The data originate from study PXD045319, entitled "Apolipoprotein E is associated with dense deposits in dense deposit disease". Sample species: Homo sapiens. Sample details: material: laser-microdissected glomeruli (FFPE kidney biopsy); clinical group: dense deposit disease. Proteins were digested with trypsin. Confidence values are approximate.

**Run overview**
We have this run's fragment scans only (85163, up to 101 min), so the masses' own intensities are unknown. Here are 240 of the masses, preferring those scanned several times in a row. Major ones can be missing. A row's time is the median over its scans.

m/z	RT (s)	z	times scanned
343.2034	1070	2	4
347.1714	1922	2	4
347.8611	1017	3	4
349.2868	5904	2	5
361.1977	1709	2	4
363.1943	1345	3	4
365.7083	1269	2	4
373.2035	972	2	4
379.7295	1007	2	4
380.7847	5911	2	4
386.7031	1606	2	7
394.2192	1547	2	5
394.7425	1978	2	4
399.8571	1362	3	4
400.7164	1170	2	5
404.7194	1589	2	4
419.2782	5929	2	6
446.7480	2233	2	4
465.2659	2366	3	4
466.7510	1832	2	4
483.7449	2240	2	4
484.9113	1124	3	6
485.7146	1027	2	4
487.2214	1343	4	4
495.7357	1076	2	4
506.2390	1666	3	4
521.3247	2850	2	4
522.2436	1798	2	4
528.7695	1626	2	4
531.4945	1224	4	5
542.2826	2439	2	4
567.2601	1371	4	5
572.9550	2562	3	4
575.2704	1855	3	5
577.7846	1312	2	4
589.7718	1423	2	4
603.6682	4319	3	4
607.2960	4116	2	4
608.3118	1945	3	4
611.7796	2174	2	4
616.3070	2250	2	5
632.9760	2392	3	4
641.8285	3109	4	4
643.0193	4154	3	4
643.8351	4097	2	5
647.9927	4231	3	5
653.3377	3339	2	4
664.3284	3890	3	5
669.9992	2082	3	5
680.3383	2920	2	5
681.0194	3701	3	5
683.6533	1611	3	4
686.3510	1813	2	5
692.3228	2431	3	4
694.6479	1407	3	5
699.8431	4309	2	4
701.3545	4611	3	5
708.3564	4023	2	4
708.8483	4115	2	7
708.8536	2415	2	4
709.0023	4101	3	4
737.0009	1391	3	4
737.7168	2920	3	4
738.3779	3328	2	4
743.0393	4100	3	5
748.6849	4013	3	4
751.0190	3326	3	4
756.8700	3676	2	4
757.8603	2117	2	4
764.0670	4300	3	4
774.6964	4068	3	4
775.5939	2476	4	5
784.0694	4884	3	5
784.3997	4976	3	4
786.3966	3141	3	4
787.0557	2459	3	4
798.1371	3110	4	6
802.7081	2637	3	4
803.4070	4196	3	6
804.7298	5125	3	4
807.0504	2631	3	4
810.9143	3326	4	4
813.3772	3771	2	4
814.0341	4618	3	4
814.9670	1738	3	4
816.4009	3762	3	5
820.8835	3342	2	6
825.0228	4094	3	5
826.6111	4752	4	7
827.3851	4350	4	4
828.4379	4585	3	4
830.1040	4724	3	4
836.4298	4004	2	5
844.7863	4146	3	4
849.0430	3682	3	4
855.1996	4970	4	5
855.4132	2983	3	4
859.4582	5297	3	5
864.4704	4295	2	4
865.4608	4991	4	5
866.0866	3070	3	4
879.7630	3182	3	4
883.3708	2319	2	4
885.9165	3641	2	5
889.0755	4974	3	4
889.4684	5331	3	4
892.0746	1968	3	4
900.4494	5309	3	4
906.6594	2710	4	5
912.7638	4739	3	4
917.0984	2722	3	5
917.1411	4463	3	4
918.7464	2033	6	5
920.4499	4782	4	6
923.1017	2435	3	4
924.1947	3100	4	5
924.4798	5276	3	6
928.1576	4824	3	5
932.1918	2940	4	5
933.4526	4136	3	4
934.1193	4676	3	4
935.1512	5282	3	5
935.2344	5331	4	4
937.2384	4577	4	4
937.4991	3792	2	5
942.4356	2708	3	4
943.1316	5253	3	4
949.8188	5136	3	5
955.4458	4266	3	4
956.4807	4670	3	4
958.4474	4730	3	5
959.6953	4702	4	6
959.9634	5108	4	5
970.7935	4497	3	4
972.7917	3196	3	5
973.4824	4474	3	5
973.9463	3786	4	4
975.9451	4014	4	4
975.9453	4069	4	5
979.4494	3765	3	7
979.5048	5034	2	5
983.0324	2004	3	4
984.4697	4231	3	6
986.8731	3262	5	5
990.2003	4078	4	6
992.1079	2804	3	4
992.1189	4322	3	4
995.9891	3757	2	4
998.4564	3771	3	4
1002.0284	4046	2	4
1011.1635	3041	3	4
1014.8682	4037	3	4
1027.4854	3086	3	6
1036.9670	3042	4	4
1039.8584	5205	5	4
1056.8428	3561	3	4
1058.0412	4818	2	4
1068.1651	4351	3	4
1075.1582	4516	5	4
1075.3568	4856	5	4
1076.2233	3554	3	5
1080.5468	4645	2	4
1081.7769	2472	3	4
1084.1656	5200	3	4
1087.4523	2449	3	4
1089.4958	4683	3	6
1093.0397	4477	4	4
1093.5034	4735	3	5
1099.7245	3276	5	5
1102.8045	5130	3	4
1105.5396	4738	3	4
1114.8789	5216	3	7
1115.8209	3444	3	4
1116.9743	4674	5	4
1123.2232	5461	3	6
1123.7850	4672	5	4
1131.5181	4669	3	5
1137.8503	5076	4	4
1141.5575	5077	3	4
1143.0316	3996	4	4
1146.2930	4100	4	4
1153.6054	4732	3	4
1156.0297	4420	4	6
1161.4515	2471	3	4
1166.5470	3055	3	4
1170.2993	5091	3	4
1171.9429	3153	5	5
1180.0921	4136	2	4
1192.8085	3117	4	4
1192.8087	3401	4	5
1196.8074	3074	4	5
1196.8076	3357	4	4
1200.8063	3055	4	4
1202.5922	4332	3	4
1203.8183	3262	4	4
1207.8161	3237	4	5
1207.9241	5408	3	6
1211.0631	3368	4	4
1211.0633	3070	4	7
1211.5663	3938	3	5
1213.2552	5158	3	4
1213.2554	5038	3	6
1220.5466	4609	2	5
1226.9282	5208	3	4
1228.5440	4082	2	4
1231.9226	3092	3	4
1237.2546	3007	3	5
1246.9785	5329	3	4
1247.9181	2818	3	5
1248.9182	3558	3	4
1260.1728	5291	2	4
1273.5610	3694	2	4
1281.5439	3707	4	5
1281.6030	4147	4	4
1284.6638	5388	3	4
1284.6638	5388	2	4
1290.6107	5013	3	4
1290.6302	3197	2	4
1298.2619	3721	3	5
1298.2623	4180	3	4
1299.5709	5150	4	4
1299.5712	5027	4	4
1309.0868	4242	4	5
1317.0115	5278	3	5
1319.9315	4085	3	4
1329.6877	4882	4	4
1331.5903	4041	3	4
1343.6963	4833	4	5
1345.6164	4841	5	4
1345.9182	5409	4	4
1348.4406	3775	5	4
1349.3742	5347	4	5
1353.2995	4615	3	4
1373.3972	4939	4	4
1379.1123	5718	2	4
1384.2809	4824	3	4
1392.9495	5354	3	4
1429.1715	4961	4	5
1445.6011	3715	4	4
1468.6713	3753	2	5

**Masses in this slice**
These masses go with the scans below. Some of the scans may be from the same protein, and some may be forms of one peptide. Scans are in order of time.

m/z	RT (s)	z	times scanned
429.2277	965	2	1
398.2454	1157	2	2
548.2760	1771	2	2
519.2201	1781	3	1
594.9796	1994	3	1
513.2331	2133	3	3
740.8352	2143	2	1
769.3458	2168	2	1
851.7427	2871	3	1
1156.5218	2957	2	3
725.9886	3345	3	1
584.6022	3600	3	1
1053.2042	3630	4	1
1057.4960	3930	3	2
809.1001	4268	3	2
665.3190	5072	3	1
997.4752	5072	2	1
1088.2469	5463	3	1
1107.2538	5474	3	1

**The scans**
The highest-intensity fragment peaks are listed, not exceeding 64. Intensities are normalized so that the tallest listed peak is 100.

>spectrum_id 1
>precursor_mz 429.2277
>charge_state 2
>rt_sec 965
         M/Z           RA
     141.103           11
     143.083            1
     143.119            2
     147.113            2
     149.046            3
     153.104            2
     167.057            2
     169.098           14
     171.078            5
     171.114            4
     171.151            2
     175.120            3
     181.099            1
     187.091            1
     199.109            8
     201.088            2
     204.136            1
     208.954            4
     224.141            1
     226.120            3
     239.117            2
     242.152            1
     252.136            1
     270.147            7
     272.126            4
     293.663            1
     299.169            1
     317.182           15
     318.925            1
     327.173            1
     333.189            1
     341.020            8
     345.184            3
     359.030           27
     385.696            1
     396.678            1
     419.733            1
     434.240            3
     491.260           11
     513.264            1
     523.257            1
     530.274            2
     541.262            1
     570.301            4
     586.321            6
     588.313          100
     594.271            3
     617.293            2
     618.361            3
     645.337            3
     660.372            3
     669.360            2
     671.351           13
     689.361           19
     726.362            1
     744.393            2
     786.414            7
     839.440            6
Possible sequences:
1. APTPGTASR (prob. 99%)
Fragment matches: y6 = 588.313; y7 = 689.361; b2 = 169.098; y7-H2O = 671.351; a2 = 141.103; y5 = 491.260; int PT = 199.109; b3 = 270.147; y8 = 786.414; int PT-CO = 171.114; y6-H2O = 570.301; y1 = 175.120; y4 = 434.240; y7^2 = 345.184; int PT-H2O = 181.099; b3-H2O = 252.136; y3 = 333.189; a3 = 242.152

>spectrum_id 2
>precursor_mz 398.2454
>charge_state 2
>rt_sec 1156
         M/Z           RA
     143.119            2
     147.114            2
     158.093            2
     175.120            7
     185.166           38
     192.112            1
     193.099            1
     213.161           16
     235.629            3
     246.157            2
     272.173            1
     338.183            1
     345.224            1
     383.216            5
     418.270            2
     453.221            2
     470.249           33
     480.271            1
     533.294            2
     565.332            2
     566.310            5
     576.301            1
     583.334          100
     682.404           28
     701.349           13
Possible sequences:
1. IVISHAR (prob. 99%)
Fragment matches: y5 = 583.334; a2 = 185.166; y4 = 470.249; y6 = 682.404; b2 = 213.161; y1 = 175.120; y3 = 383.216; y5-NH3 = 566.310; y4^2 = 235.629; y4-NH3 = 453.221; y2 = 246.157; y1-NH3 = 158.093; int ISH = 338.183

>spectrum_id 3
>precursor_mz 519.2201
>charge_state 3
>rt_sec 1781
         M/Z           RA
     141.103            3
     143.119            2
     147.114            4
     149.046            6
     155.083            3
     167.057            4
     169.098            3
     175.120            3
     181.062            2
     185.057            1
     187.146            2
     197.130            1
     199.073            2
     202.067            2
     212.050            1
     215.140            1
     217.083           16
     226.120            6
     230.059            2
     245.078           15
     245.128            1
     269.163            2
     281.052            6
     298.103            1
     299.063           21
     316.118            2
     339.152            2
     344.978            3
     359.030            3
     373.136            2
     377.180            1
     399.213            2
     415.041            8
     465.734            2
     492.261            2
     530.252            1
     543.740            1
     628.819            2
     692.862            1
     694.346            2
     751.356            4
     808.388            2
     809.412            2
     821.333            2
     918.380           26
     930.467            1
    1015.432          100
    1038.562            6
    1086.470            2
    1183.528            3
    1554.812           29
Possible sequences:
1. DEAGPAPPC[Carbamidomethyl]MMHSR (prob. 99%)
Fragment matches: y8 = 1015.432; y7 = 918.380; a2 = 217.083; b2 = 245.078; int AGP = 226.120; y1 = 175.120; int GP = 155.083; y10 = 1183.528; int PA-CO = 141.103; int PA = 169.098; y6 = 821.333; y9 = 1086.470; b3 = 316.118; y3 = 399.213; b4 = 373.136; y9^2 = 543.740; b3-H2O = 298.103; y2-NH3 = 245.128; y4 = 530.252

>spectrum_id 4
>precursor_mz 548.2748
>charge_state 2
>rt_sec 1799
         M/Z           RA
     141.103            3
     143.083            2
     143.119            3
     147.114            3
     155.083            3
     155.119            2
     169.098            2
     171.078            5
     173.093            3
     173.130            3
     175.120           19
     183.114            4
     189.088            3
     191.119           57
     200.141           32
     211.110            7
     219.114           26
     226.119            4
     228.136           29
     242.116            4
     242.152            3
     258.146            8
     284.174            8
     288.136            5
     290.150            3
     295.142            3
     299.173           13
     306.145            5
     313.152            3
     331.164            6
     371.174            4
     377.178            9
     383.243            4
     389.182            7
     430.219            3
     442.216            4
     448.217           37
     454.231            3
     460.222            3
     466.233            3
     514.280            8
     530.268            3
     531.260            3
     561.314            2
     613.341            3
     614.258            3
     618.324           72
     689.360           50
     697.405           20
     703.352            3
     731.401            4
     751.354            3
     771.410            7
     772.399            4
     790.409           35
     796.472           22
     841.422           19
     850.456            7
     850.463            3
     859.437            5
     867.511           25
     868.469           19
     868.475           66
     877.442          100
Possible sequences:
1. AFSTAAVASDR (prob. 99%)
Fragment matches: y9 = 877.442; y6 = 618.324; a2 = 191.119; y7 = 689.360; y4 = 448.217; y8 = 790.409; b2 = 219.114; y1 = 175.120; y3 = 377.178; int VAS = 258.146; b4-H2O = 389.182; int STAA = 331.164; y9-H2O = 859.437; b3-H2O = 288.136; int ST-H2O = 171.078; b3 = 306.145; y8-H2O = 772.399; y2 = 290.150; int ST = 189.088; b6-H2O = 531.260; y9-H2O^2 = 430.219; int AAV = 242.152; b5-H2O = 460.222; int TA = 173.093; int TA-H2O = 155.083; int AA = 143.083

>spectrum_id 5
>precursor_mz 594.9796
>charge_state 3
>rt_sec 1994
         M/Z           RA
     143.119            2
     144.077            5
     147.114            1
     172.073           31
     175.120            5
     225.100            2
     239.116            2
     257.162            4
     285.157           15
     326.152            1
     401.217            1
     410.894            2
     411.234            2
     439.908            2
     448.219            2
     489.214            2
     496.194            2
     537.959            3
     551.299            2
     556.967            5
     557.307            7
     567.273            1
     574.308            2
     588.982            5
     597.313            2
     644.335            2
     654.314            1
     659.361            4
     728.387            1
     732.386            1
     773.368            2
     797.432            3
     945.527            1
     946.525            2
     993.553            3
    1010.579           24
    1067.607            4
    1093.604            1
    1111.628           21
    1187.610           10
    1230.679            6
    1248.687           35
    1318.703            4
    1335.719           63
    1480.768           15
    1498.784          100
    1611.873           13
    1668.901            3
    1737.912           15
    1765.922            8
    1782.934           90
Possible sequences:
1. [Carbamidomethyl]-GGIYSHTPVSLGRPER (prob. 90%)
Fragment matches: y13 = 1498.784; parent = 1782.934; y12 = 1335.719; y11 = 1248.687; b2 = 172.073; y9 = 1010.579; y10 = 1111.628; y13-H2O = 1480.768; b3 = 285.157; y14 = 1611.873; y11-H2O = 1230.679; parent-H2O^3 = 588.982; y1 = 175.120; y15^3 = 556.967; a2 = 144.077; y12-H2O^2 = 659.361; a3 = 257.162; y12-NH3 = 1318.703; y15 = 1668.901; y7-NH3 = 797.432; y9-NH3 = 993.553; y14^3 = 537.959; int YSHT = 489.214; int HT = 239.116; int SH = 225.100; b7 = 773.368; y5-NH3 = 597.313; b4 = 448.219; y3 = 401.217

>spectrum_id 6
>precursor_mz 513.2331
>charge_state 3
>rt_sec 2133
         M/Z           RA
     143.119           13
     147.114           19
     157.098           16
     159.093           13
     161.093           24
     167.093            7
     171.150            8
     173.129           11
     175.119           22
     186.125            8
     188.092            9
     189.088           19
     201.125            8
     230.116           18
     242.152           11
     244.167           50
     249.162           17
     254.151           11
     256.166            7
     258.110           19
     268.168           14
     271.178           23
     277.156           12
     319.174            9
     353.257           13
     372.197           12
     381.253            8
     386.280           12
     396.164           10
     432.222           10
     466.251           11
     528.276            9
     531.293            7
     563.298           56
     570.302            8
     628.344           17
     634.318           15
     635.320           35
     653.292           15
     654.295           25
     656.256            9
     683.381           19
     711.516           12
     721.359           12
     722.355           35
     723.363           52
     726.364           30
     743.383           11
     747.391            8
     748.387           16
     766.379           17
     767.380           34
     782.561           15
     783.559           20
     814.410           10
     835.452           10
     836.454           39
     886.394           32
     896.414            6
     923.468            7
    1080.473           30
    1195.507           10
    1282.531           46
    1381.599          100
Possible sequences:
1. GVVSDH[Carbamidomethyl]C[Carbamidomethyl]YPFSGR (prob. 75%)
2. anything else (prob. 25%)
Fragment matches: y11 = 1381.599; y5 = 563.298; y10 = 1282.531; y7 = 886.394; y8 = 1080.473; y6 = 726.364; y1 = 175.119; b2 = 157.098; y9 = 1195.507; y3 = 319.174; b3 = 256.166

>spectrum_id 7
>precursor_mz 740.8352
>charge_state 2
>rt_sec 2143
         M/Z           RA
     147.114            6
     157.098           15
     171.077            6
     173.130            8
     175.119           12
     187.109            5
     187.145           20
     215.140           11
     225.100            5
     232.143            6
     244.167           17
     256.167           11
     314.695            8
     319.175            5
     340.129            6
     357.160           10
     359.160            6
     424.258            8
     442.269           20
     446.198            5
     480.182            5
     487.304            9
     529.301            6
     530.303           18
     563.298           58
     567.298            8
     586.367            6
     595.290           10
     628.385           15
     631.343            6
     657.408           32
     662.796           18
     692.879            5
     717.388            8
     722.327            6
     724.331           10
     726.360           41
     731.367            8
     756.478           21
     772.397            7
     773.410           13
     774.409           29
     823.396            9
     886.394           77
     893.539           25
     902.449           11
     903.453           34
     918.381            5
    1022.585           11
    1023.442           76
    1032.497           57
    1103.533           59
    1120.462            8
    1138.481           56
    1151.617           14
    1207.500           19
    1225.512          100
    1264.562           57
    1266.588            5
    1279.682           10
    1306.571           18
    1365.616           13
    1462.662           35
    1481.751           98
Possible sequences:
1. GVVSDHC[Carbamidomethyl]YPFSGR (prob. 99%)
Fragment matches: y10 = 1225.512; y7 = 886.394; y8 = 1023.442; y5 = 563.298; y9 = 1138.481; y6 = 726.360; y10-H2O = 1207.500; y11^2 = 662.796; b12 = 1306.571; b2 = 157.098; y1 = 175.119; b3 = 256.167; b6 = 595.290; y9-H2O = 1120.462; int SDH = 340.129; y2 = 232.143; y3 = 319.175; int VS = 187.109; b8 = 918.381

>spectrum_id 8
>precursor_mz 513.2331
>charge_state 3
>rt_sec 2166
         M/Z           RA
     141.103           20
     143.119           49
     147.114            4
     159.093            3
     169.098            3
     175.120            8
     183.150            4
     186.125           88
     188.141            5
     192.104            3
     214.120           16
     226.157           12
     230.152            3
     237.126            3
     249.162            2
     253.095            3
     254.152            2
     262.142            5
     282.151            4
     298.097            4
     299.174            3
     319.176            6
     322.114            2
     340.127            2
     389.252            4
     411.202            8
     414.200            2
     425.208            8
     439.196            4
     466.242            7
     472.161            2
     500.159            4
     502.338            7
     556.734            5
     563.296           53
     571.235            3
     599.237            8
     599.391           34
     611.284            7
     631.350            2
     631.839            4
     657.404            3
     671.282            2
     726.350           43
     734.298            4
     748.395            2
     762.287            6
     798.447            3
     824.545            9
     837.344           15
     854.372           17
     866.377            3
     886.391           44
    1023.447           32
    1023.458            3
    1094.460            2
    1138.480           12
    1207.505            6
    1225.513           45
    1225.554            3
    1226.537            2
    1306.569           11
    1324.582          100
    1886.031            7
Against scan 7, this peptide measures about 57.02 Da heavier. Recurring here: that scan's y1, y3, y5, y7, y8, y9 and y10. Moved by the same mass: scan 7's b2 to 214.120.
Possible sequences:
1. [Carbamidomethyl]-GVVSDHC[Carbamidomethyl]YPFSGR (prob. 70%)
2. anything else (prob. 30%)
Fragment matches: y11 = 1324.582; a2 = 186.125; y5 = 563.296; y10 = 1225.513; y7 = 886.391; y8 = 1023.447; b2 = 214.120; y9 = 1138.480; b11 = 1306.569; y1 = 175.120; y4 = 466.242; y10-H2O = 1207.505; y3 = 319.176; int HC[Carbamidomethyl] = 298.097; int VSDH = 439.196; y5^2 = 282.151; int SDHC[Carbamidomethyl] = 500.159; int DH = 253.095; int SDH = 340.127; int SDH-H2O = 322.114

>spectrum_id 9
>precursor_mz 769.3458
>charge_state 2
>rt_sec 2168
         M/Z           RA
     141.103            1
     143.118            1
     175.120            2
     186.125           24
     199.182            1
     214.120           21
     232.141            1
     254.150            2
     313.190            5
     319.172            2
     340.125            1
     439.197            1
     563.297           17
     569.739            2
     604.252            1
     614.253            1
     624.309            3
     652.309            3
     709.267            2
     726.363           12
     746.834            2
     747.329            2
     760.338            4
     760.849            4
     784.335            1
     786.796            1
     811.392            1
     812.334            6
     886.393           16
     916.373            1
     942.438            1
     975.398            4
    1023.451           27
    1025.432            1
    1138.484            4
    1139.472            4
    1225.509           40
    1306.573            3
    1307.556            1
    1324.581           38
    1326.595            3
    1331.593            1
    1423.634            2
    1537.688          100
Against scan 7, the neutral mass is about 57.02 Da heavier. The peaks in common include that scan's y2, y3, y5, y6, y7, y8, y9 and y10. Shifted by that mass: scan 7's b2 to 214.120, b3 to 313.190, b6 to 652.309, b8 to 975.398.
Possible sequences:
1. [Carbamidomethyl]-GVVSDHC[Carbamidomethyl]YPFSGR (prob. 80%)
2. anything else (prob. 20%)
Fragment matches: parent = 1537.688; y10 = 1225.509; y11 = 1324.581; y8 = 1023.451; a2 = 186.125; b2 = 214.120; y5 = 563.297; y7 = 886.393; y6 = 726.363; b7 = 812.334; b3 = 313.190; parent-H2O^2 = 760.338; b8 = 975.398; y9 = 1138.484; b11 = 1306.573; b6 = 652.309; a6 = 624.309; y1 = 175.120; y3 = 319.172; y9^2 = 569.739; y12 = 1423.634; y2 = 232.141; int VSDH = 439.197; y10-H2O^2 = 604.252; int SDH = 340.125; y11-NH3 = 1307.556

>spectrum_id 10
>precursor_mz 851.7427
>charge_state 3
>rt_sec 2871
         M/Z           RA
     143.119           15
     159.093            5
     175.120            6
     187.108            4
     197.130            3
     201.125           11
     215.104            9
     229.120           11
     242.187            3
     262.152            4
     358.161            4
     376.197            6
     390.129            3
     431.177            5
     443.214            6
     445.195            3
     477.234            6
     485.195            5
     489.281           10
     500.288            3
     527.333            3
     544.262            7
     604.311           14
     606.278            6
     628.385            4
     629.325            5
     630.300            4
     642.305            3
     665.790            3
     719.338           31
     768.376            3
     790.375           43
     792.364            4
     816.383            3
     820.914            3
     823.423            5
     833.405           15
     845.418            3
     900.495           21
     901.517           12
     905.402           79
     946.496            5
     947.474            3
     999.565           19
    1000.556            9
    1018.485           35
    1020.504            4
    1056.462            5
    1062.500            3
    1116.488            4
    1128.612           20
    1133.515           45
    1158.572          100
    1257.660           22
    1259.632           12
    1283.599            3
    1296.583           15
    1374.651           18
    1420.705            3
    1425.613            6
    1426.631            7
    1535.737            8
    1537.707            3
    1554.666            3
Possible sequences:
1. VK[Methyl]VWTSGQVEEYDLDADDINSR (prob. 85%)
2. anything else (prob. 15%)
Fragment matches: y8 = 905.402; y10 = 1133.515; y7 = 790.375; y9 = 1018.485; y6 = 719.338; b11 = 1257.660; b8 = 900.495; b10 = 1128.612; b9 = 999.565; y11 = 1296.583; y5 = 604.311; int VE-CO = 201.125; int VE = 229.120; y4 = 489.281; b13 = 1535.737; y3 = 376.197; y12 = 1425.613; y1 = 175.120; b11^2 = 629.325; W immonium = 159.093; b5 = 628.385; y10-NH3 = 1116.488; y2 = 262.152; int VEE = 358.161; y13 = 1554.666; b9^2 = 500.288; b4 = 527.333; b12 = 1420.705; b13^2 = 768.376; b2 = 242.187

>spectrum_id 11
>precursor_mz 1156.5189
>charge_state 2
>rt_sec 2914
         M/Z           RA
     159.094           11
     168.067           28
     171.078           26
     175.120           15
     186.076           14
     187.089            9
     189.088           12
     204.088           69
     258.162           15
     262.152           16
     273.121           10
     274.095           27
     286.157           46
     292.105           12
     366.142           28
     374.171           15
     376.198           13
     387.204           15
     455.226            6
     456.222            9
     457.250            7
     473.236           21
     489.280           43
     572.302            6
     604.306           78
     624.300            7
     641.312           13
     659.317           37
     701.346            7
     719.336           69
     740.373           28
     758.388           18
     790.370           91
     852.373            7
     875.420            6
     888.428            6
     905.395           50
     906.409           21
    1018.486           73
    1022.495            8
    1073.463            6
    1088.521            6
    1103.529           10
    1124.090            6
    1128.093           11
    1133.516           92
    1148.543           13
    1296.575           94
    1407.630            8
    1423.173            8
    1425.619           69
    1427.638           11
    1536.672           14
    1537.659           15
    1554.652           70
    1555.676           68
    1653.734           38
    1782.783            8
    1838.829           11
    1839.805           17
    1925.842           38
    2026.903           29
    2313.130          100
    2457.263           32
Relative to scan 10, this peptide measures about 241.18 Da lighter. Shared peaks include scan 10's y6, y7, y8, y9, y10, y11, y12 and y13. Shifted by that mass: that scan's b4 to 286.157 (b2 here), b5 to 387.204 (b3 here), b8 to 659.317 (b6 here), b9 to 758.388 (b7 here).
Possible sequences:
1. VWTSGQVEEYDLDADDINSR (prob. 99%)
Fragment matches: y11 = 1296.575; y10 = 1133.516; y7 = 790.370; y5 = 604.306; y9 = 1018.486; y13 = 1554.652; y12 = 1425.619; y6 = 719.336; y8 = 905.395; b2 = 286.157; y4 = 489.280; y14 = 1653.734; y17 = 1925.842; b6 = 659.317; y18 = 2026.903; b7-H2O = 740.373; int TS-H2O = 171.078; b7 = 758.388; y2 = 262.152; a2 = 258.162; int TSGQ = 374.171; y1 = 175.120; b3 = 387.204; y3 = 376.198; b6-H2O = 641.312; int TS = 189.088; W immonium = 159.094; y16 = 1838.829; int SGQ = 273.121; b4-H2O = 456.222

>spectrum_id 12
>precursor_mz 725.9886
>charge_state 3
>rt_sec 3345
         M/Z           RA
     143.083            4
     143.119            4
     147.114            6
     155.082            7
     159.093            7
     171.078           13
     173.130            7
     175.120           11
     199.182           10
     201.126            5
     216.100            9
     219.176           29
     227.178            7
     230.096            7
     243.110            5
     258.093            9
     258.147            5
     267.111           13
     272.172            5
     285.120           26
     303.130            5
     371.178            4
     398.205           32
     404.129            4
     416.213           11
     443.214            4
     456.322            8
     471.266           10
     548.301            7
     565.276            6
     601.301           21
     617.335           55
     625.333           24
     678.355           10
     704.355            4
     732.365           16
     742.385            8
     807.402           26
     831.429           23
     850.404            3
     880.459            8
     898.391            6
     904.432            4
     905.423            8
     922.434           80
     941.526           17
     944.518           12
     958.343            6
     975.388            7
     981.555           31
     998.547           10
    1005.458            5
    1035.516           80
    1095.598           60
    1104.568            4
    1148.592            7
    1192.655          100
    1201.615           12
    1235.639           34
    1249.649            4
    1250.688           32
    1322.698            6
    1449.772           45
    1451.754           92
Possible sequences: unidentified

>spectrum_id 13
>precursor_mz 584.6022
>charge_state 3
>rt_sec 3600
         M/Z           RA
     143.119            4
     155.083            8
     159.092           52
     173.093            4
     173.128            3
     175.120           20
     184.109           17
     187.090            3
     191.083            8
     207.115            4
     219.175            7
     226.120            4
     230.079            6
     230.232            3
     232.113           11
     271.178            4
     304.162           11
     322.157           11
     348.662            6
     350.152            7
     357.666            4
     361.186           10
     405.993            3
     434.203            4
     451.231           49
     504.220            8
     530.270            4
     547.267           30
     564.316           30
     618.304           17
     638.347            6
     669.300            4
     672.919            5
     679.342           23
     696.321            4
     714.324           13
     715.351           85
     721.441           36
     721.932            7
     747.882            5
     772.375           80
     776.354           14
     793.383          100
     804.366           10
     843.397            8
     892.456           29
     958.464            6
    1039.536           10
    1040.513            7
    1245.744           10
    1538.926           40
Possible sequences:
1. YWTAANSWGPAWGER (prob. 99%)
Fragment matches: y6 = 715.351; y7 = 772.375; W immonium = 159.092; y4 = 547.267; y1 = 175.120; y5 = 618.304; a2 = 322.157; y2 = 304.162; y3 = 361.186; b4-H2O = 504.220; b2 = 350.152; y8 = 958.464; int GPA = 226.120

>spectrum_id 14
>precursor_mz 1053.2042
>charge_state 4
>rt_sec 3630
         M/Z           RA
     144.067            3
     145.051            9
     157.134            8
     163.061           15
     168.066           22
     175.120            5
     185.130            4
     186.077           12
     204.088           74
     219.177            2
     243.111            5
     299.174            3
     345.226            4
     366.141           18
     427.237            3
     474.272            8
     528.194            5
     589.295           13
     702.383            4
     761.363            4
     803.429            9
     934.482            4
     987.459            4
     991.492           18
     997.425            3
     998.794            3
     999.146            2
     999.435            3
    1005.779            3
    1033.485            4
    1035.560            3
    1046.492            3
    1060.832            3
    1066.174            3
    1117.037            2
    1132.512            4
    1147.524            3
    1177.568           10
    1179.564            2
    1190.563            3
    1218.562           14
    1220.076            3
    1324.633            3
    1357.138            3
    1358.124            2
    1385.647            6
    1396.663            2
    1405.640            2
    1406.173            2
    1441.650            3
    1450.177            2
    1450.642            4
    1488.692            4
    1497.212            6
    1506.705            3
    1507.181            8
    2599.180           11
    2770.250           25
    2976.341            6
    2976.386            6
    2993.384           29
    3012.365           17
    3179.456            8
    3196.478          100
Possible sequences:
1. AINQGNYGWQAGN[Glycan:HexNAc2Hex5]HSAFWGMTLDEGIR (prob. 90%)
Fragment matches: Y1 = 3196.478; HexNAc oxonium = 204.088; Y0 = 2993.384; HexNAc-2H2O oxonium = 168.066; y9 = 991.492; HexHexNAc oxonium = 366.141; y5 = 589.295; HexNAc-H2O oxonium = 186.077; y10 = 1177.568; y7 = 803.429; a2 = 157.134; y4 = 474.272; Y0^2 = 1497.212; y1 = 175.120; Hex2HexNAc oxonium = 528.194; int NQ = 243.111; y6 = 702.383; y3 = 345.226; b7 = 761.363; b2 = 185.130; y8 = 934.482; b10 = 1132.512; y11 = 1324.633; b3 = 299.174; HexNAc fragment oxonium = 144.067; Y1^3 = 1066.174; b4 = 427.237; y20^2 = 1117.037

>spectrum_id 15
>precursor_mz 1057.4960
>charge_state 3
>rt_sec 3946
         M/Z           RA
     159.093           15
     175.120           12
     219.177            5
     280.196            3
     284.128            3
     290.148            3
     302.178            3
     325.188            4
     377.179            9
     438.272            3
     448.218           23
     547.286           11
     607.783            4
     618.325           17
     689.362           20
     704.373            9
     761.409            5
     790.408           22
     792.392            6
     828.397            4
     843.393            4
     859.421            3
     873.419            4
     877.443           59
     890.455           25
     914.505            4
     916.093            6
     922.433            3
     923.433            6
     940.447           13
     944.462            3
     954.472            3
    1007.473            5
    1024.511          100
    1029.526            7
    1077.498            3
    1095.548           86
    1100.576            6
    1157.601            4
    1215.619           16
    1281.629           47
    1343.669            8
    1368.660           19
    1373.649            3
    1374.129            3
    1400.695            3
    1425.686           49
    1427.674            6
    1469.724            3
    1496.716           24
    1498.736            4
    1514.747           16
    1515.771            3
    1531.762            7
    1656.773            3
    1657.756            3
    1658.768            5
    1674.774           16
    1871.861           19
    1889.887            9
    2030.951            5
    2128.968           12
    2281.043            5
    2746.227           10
Compared with scan 4, this peptide measures about 2074.93 Da heavier. Recurring here: that scan's y1, y2, y3, y4, y6, y7, y8 and y9.
Possible sequences:
1. WPNLIHEPLDQGNC[Carbamidomethyl]AGSWAFSTAAVASDR (prob. 99%)
Fragment matches: y10 = 1024.511; y11 = 1095.548; y9 = 877.443; y14 = 1425.686; y12 = 1281.629; b7 = 890.455; y15 = 1496.716; y4 = 448.218; y8 = 790.408; y7 = 689.362; y13 = 1368.660; b17-H2O = 1871.861; y6 = 618.325; b10 = 1215.619; b14 = 1674.774; b13 = 1514.747; W immonium = 159.093; y1 = 175.120; b19-H2O = 2128.968; y5 = 547.286; b17 = 1889.887; y3 = 377.179; int PNLIHE = 704.373; b11 = 1343.669; b6 = 761.409; y10-NH3 = 1007.473; b14-NH3+i = 1658.768; y22 = 2281.043; int PNL = 325.188; b15^2 = 873.419; b14-NH3 = 1657.756; b12 = 1400.695; y2 = 290.148; int PNLI = 438.272

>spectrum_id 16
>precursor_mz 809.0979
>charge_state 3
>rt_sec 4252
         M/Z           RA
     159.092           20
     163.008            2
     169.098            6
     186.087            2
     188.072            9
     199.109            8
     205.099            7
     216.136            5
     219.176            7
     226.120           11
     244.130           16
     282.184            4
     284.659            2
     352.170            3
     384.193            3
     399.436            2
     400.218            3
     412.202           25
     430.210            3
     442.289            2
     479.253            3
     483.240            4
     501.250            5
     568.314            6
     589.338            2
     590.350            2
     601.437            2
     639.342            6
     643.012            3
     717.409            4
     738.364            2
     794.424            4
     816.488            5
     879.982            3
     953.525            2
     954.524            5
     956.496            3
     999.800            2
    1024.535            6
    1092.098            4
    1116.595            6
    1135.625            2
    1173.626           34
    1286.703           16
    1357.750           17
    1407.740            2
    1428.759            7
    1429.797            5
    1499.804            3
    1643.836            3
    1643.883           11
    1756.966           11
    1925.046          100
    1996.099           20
Possible sequences:
1. [Carbamidomethyl]-VSWAPALGSAAALGYHVQFGPLR (prob. 60%)
2. anything else (prob. 40%)
Fragment matches: y19 = 1925.046; y10 = 1173.626; b3-H2O = 412.202; W immonium = 159.092; y20 = 1996.099; y12 = 1357.750; y11 = 1286.703; b2 = 244.130; y16 = 1643.883; y17 = 1756.966; b2-H2O = 226.120; y13 = 1428.759; int FG = 205.099; y9 = 1116.595; int AP = 169.098; y7 = 816.488; y19-NH3^2 = 954.524; b4 = 501.250; a2 = 216.136; b4-H2O = 483.240; int PAL = 282.184; y6 = 717.409; y14 = 1499.804; b3 = 430.210; y8 = 953.525; y5 = 589.338

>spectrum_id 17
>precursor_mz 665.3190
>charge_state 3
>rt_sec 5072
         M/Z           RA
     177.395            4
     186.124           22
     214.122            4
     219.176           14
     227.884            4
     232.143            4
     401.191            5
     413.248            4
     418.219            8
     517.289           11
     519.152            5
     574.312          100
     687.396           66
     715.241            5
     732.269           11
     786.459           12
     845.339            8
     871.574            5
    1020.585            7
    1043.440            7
Possible sequences:
1. [Carbamidomethyl]-GVNEC[Carbamidomethyl]DIESFVLGVWGR (prob. 70%)
2. anything else (prob. 30%)
Fragment matches: y5 = 574.312; y6 = 687.396; a2 = 186.124; y7 = 786.459; b6 = 732.269; y4 = 517.289; b7 = 845.339; y3 = 418.219; b6-NH3 = 715.241; y3-NH3 = 401.191; int NEC[Carbamidomethyl]D = 519.152; b2 = 214.122; y2 = 232.143

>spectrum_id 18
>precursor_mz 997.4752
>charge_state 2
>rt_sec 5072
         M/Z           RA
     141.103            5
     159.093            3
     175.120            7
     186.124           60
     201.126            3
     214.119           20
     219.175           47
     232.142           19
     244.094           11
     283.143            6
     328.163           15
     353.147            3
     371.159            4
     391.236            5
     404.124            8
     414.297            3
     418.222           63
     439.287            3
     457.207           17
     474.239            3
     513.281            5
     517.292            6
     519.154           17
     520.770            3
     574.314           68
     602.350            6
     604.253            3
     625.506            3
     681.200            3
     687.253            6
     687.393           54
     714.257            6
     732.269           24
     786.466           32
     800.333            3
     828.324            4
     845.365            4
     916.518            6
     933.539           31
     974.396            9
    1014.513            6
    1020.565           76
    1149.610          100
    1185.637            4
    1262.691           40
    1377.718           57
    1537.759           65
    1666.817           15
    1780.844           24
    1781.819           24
Possible sequences:
1. [Carbamidomethyl]-GVNEC[Carbamidomethyl]DIESFVLGVWGR (prob. 50%)
2. anything else (prob. 50%)
Fragment matches: y10 = 1149.610; y9 = 1020.565; y5 = 574.314; y13 = 1537.759; y3 = 418.222; a2 = 186.124; y12 = 1377.718; y6 = 687.393; y11 = 1262.691; y7 = 786.466; y8 = 933.539; b6 = 732.269; y15 = 1780.844; b2 = 214.119; y2 = 232.142; int NEC[Carbamidomethyl]D = 519.154; b4 = 457.207; b3 = 328.163; y14 = 1666.817; int NE = 244.094; b8 = 974.396; int NEC[Carbamidomethyl] = 404.124; y1 = 175.120; y4 = 517.292; b6-H2O = 714.257; y8-NH3 = 916.518; b7-NH3 = 828.324; W immonium = 159.093

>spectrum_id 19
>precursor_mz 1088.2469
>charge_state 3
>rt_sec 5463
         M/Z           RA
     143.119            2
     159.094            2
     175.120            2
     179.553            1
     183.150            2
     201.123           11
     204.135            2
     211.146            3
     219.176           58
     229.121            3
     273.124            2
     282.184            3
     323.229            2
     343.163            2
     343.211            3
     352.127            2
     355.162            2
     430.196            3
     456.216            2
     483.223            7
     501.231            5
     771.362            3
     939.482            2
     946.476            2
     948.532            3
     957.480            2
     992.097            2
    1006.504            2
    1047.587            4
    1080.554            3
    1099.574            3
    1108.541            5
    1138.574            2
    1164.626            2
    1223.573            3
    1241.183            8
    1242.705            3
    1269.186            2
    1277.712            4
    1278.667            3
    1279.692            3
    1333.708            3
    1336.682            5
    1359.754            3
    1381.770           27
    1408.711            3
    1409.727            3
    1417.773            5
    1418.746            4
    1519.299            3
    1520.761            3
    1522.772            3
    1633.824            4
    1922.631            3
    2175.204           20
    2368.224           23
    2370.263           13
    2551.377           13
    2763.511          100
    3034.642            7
Possible sequences:
1. DLGGSAPLAIGLSVALGHLLAIDYTGC[Carbamidomethyl]GINPAR (prob. 90%)
Fragment matches: y27^2 = 1381.770; y23 = 2368.224; a2 = 201.123; y24^2 = 1241.183; y31 = 3034.642; b6-H2O = 483.223; y10 = 1108.541; b6 = 501.231; y15 = 1633.824; b12-H2O = 1047.587; int APL = 282.184; y21^2 = 1099.574; b2 = 229.121; y3 = 343.211; b5 = 430.196; y11 = 1223.573; y14 = 1520.761; b4 = 343.163; y19^2 = 1006.504; y1 = 175.120

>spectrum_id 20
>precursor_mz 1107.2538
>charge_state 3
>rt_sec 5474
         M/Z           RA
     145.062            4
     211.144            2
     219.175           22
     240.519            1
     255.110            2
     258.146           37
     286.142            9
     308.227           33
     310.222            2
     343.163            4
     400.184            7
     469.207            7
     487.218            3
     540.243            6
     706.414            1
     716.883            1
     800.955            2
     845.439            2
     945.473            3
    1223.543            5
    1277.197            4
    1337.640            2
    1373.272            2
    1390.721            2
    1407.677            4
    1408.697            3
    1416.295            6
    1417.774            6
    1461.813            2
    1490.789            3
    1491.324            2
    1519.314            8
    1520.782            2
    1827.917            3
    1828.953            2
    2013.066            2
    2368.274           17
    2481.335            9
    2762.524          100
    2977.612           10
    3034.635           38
Possible sequences:
1. [Carbamidomethyl]-DLGGSAPLAIGLSVALGHLLAIDYTGC[Carbamidomethyl]GINPAR (prob. 35%)
2. anything else (prob. 65%)
Fragment matches: y27 = 2762.524; y31 = 3034.635; a2 = 258.146; y23 = 2368.274; y30 = 2977.612; b2 = 286.142; y24 = 2481.335; b5-H2O = 469.207; b4 = 400.184; b6-H2O = 540.243; y11 = 1223.543; b3 = 343.163; y13 = 1407.677; a1 = 145.062; y9 = 945.473; y17 = 1827.917; b5 = 487.218; int PL = 211.144

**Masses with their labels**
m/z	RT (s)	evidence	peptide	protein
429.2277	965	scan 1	APTPGTASR	VWA1
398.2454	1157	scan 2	IVISHAR	VWA1
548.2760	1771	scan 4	AFSTAAVASDR	TINAGL1
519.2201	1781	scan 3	DEAGPAPPC[Carbamidomethyl]MMHSR	TINAGL1
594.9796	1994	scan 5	[Carbamidomethyl]-GGIYSHTPVSLGRPER	TINAGL1
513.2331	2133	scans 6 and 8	GVVSDH[Carbamidomethyl]C[Carbamidomethyl]YPFSGR (uncertain)	TINAGL1, if the peptide is right
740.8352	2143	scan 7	GVVSDHC[Carbamidomethyl]YPFSGR	TINAGL1
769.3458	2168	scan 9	[Carbamidomethyl]-GVVSDHC[Carbamidomethyl]YPFSGR (uncertain)	TINAGL1, if the peptide is right
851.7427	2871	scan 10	VK[Methyl]VWTSGQVEEYDLDADDINSR	AQP1
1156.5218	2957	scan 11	VWTSGQVEEYDLDADDINSR	AQP1
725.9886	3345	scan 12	unknown	-
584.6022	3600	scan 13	YWTAANSWGPAWGER	TINAGL1
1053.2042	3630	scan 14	AINQGNYGWQAGN[Glycan:HexNAc2Hex5]HSAFWGMTLDEGIR	TINAGL1
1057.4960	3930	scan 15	WPNLIHEPLDQGNC[Carbamidomethyl]AGSWAFSTAAVASDR	TINAGL1
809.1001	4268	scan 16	[Carbamidomethyl]-VSWAPALGSAAALGYHVQFGPLR (uncertain)	VWA1, if the peptide is right
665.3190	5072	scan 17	[Carbamidomethyl]-GVNEC[Carbamidomethyl]DIESFVLGVWGR (uncertain)	TINAGL1, if the peptide is right
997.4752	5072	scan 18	[Carbamidomethyl]-GVNEC[Carbamidomethyl]DIESFVLGVWGR (uncertain)	TINAGL1, if the peptide is right
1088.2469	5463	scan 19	DLGGSAPLAIGLSVALGHLLAIDYTGC[Carbamidomethyl]GINPAR	AQP1
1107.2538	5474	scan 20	[Carbamidomethyl]-DLGGSAPLAIGLSVALGHLLAIDYTGC[Carbamidomethyl]GINPAR (only a guess)	AQP1, if the peptide is right

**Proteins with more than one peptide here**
- Scans 1 and 2: 2 peptides of von Willebrand factor A domain-containing protein 1 (VWA1, Q6PCB0). These scans cover residues 338-344 and 435-443 of its 445 residues. Scan 16 may belong here too.
- Scans 3, 4, 5, 7, 13, 14 and 15: 7 peptides of Tubulointerstitial nephritis antigen-like (TINAGL1, Q9GZM7). These scans cover residues 149-175, 213-241, 286-298, 301-314, 378-393 and 420-434 of its 467 residues. Scans 6, 8, 9, 17 and 18 may belong here too.
- Scans 10, 11 and 19: 3 peptides of Aquaporin-1 (AQP1, P29972). These scans cover residues 163-195 and 242-263 of its 269 residues. Scan 20 may belong here too.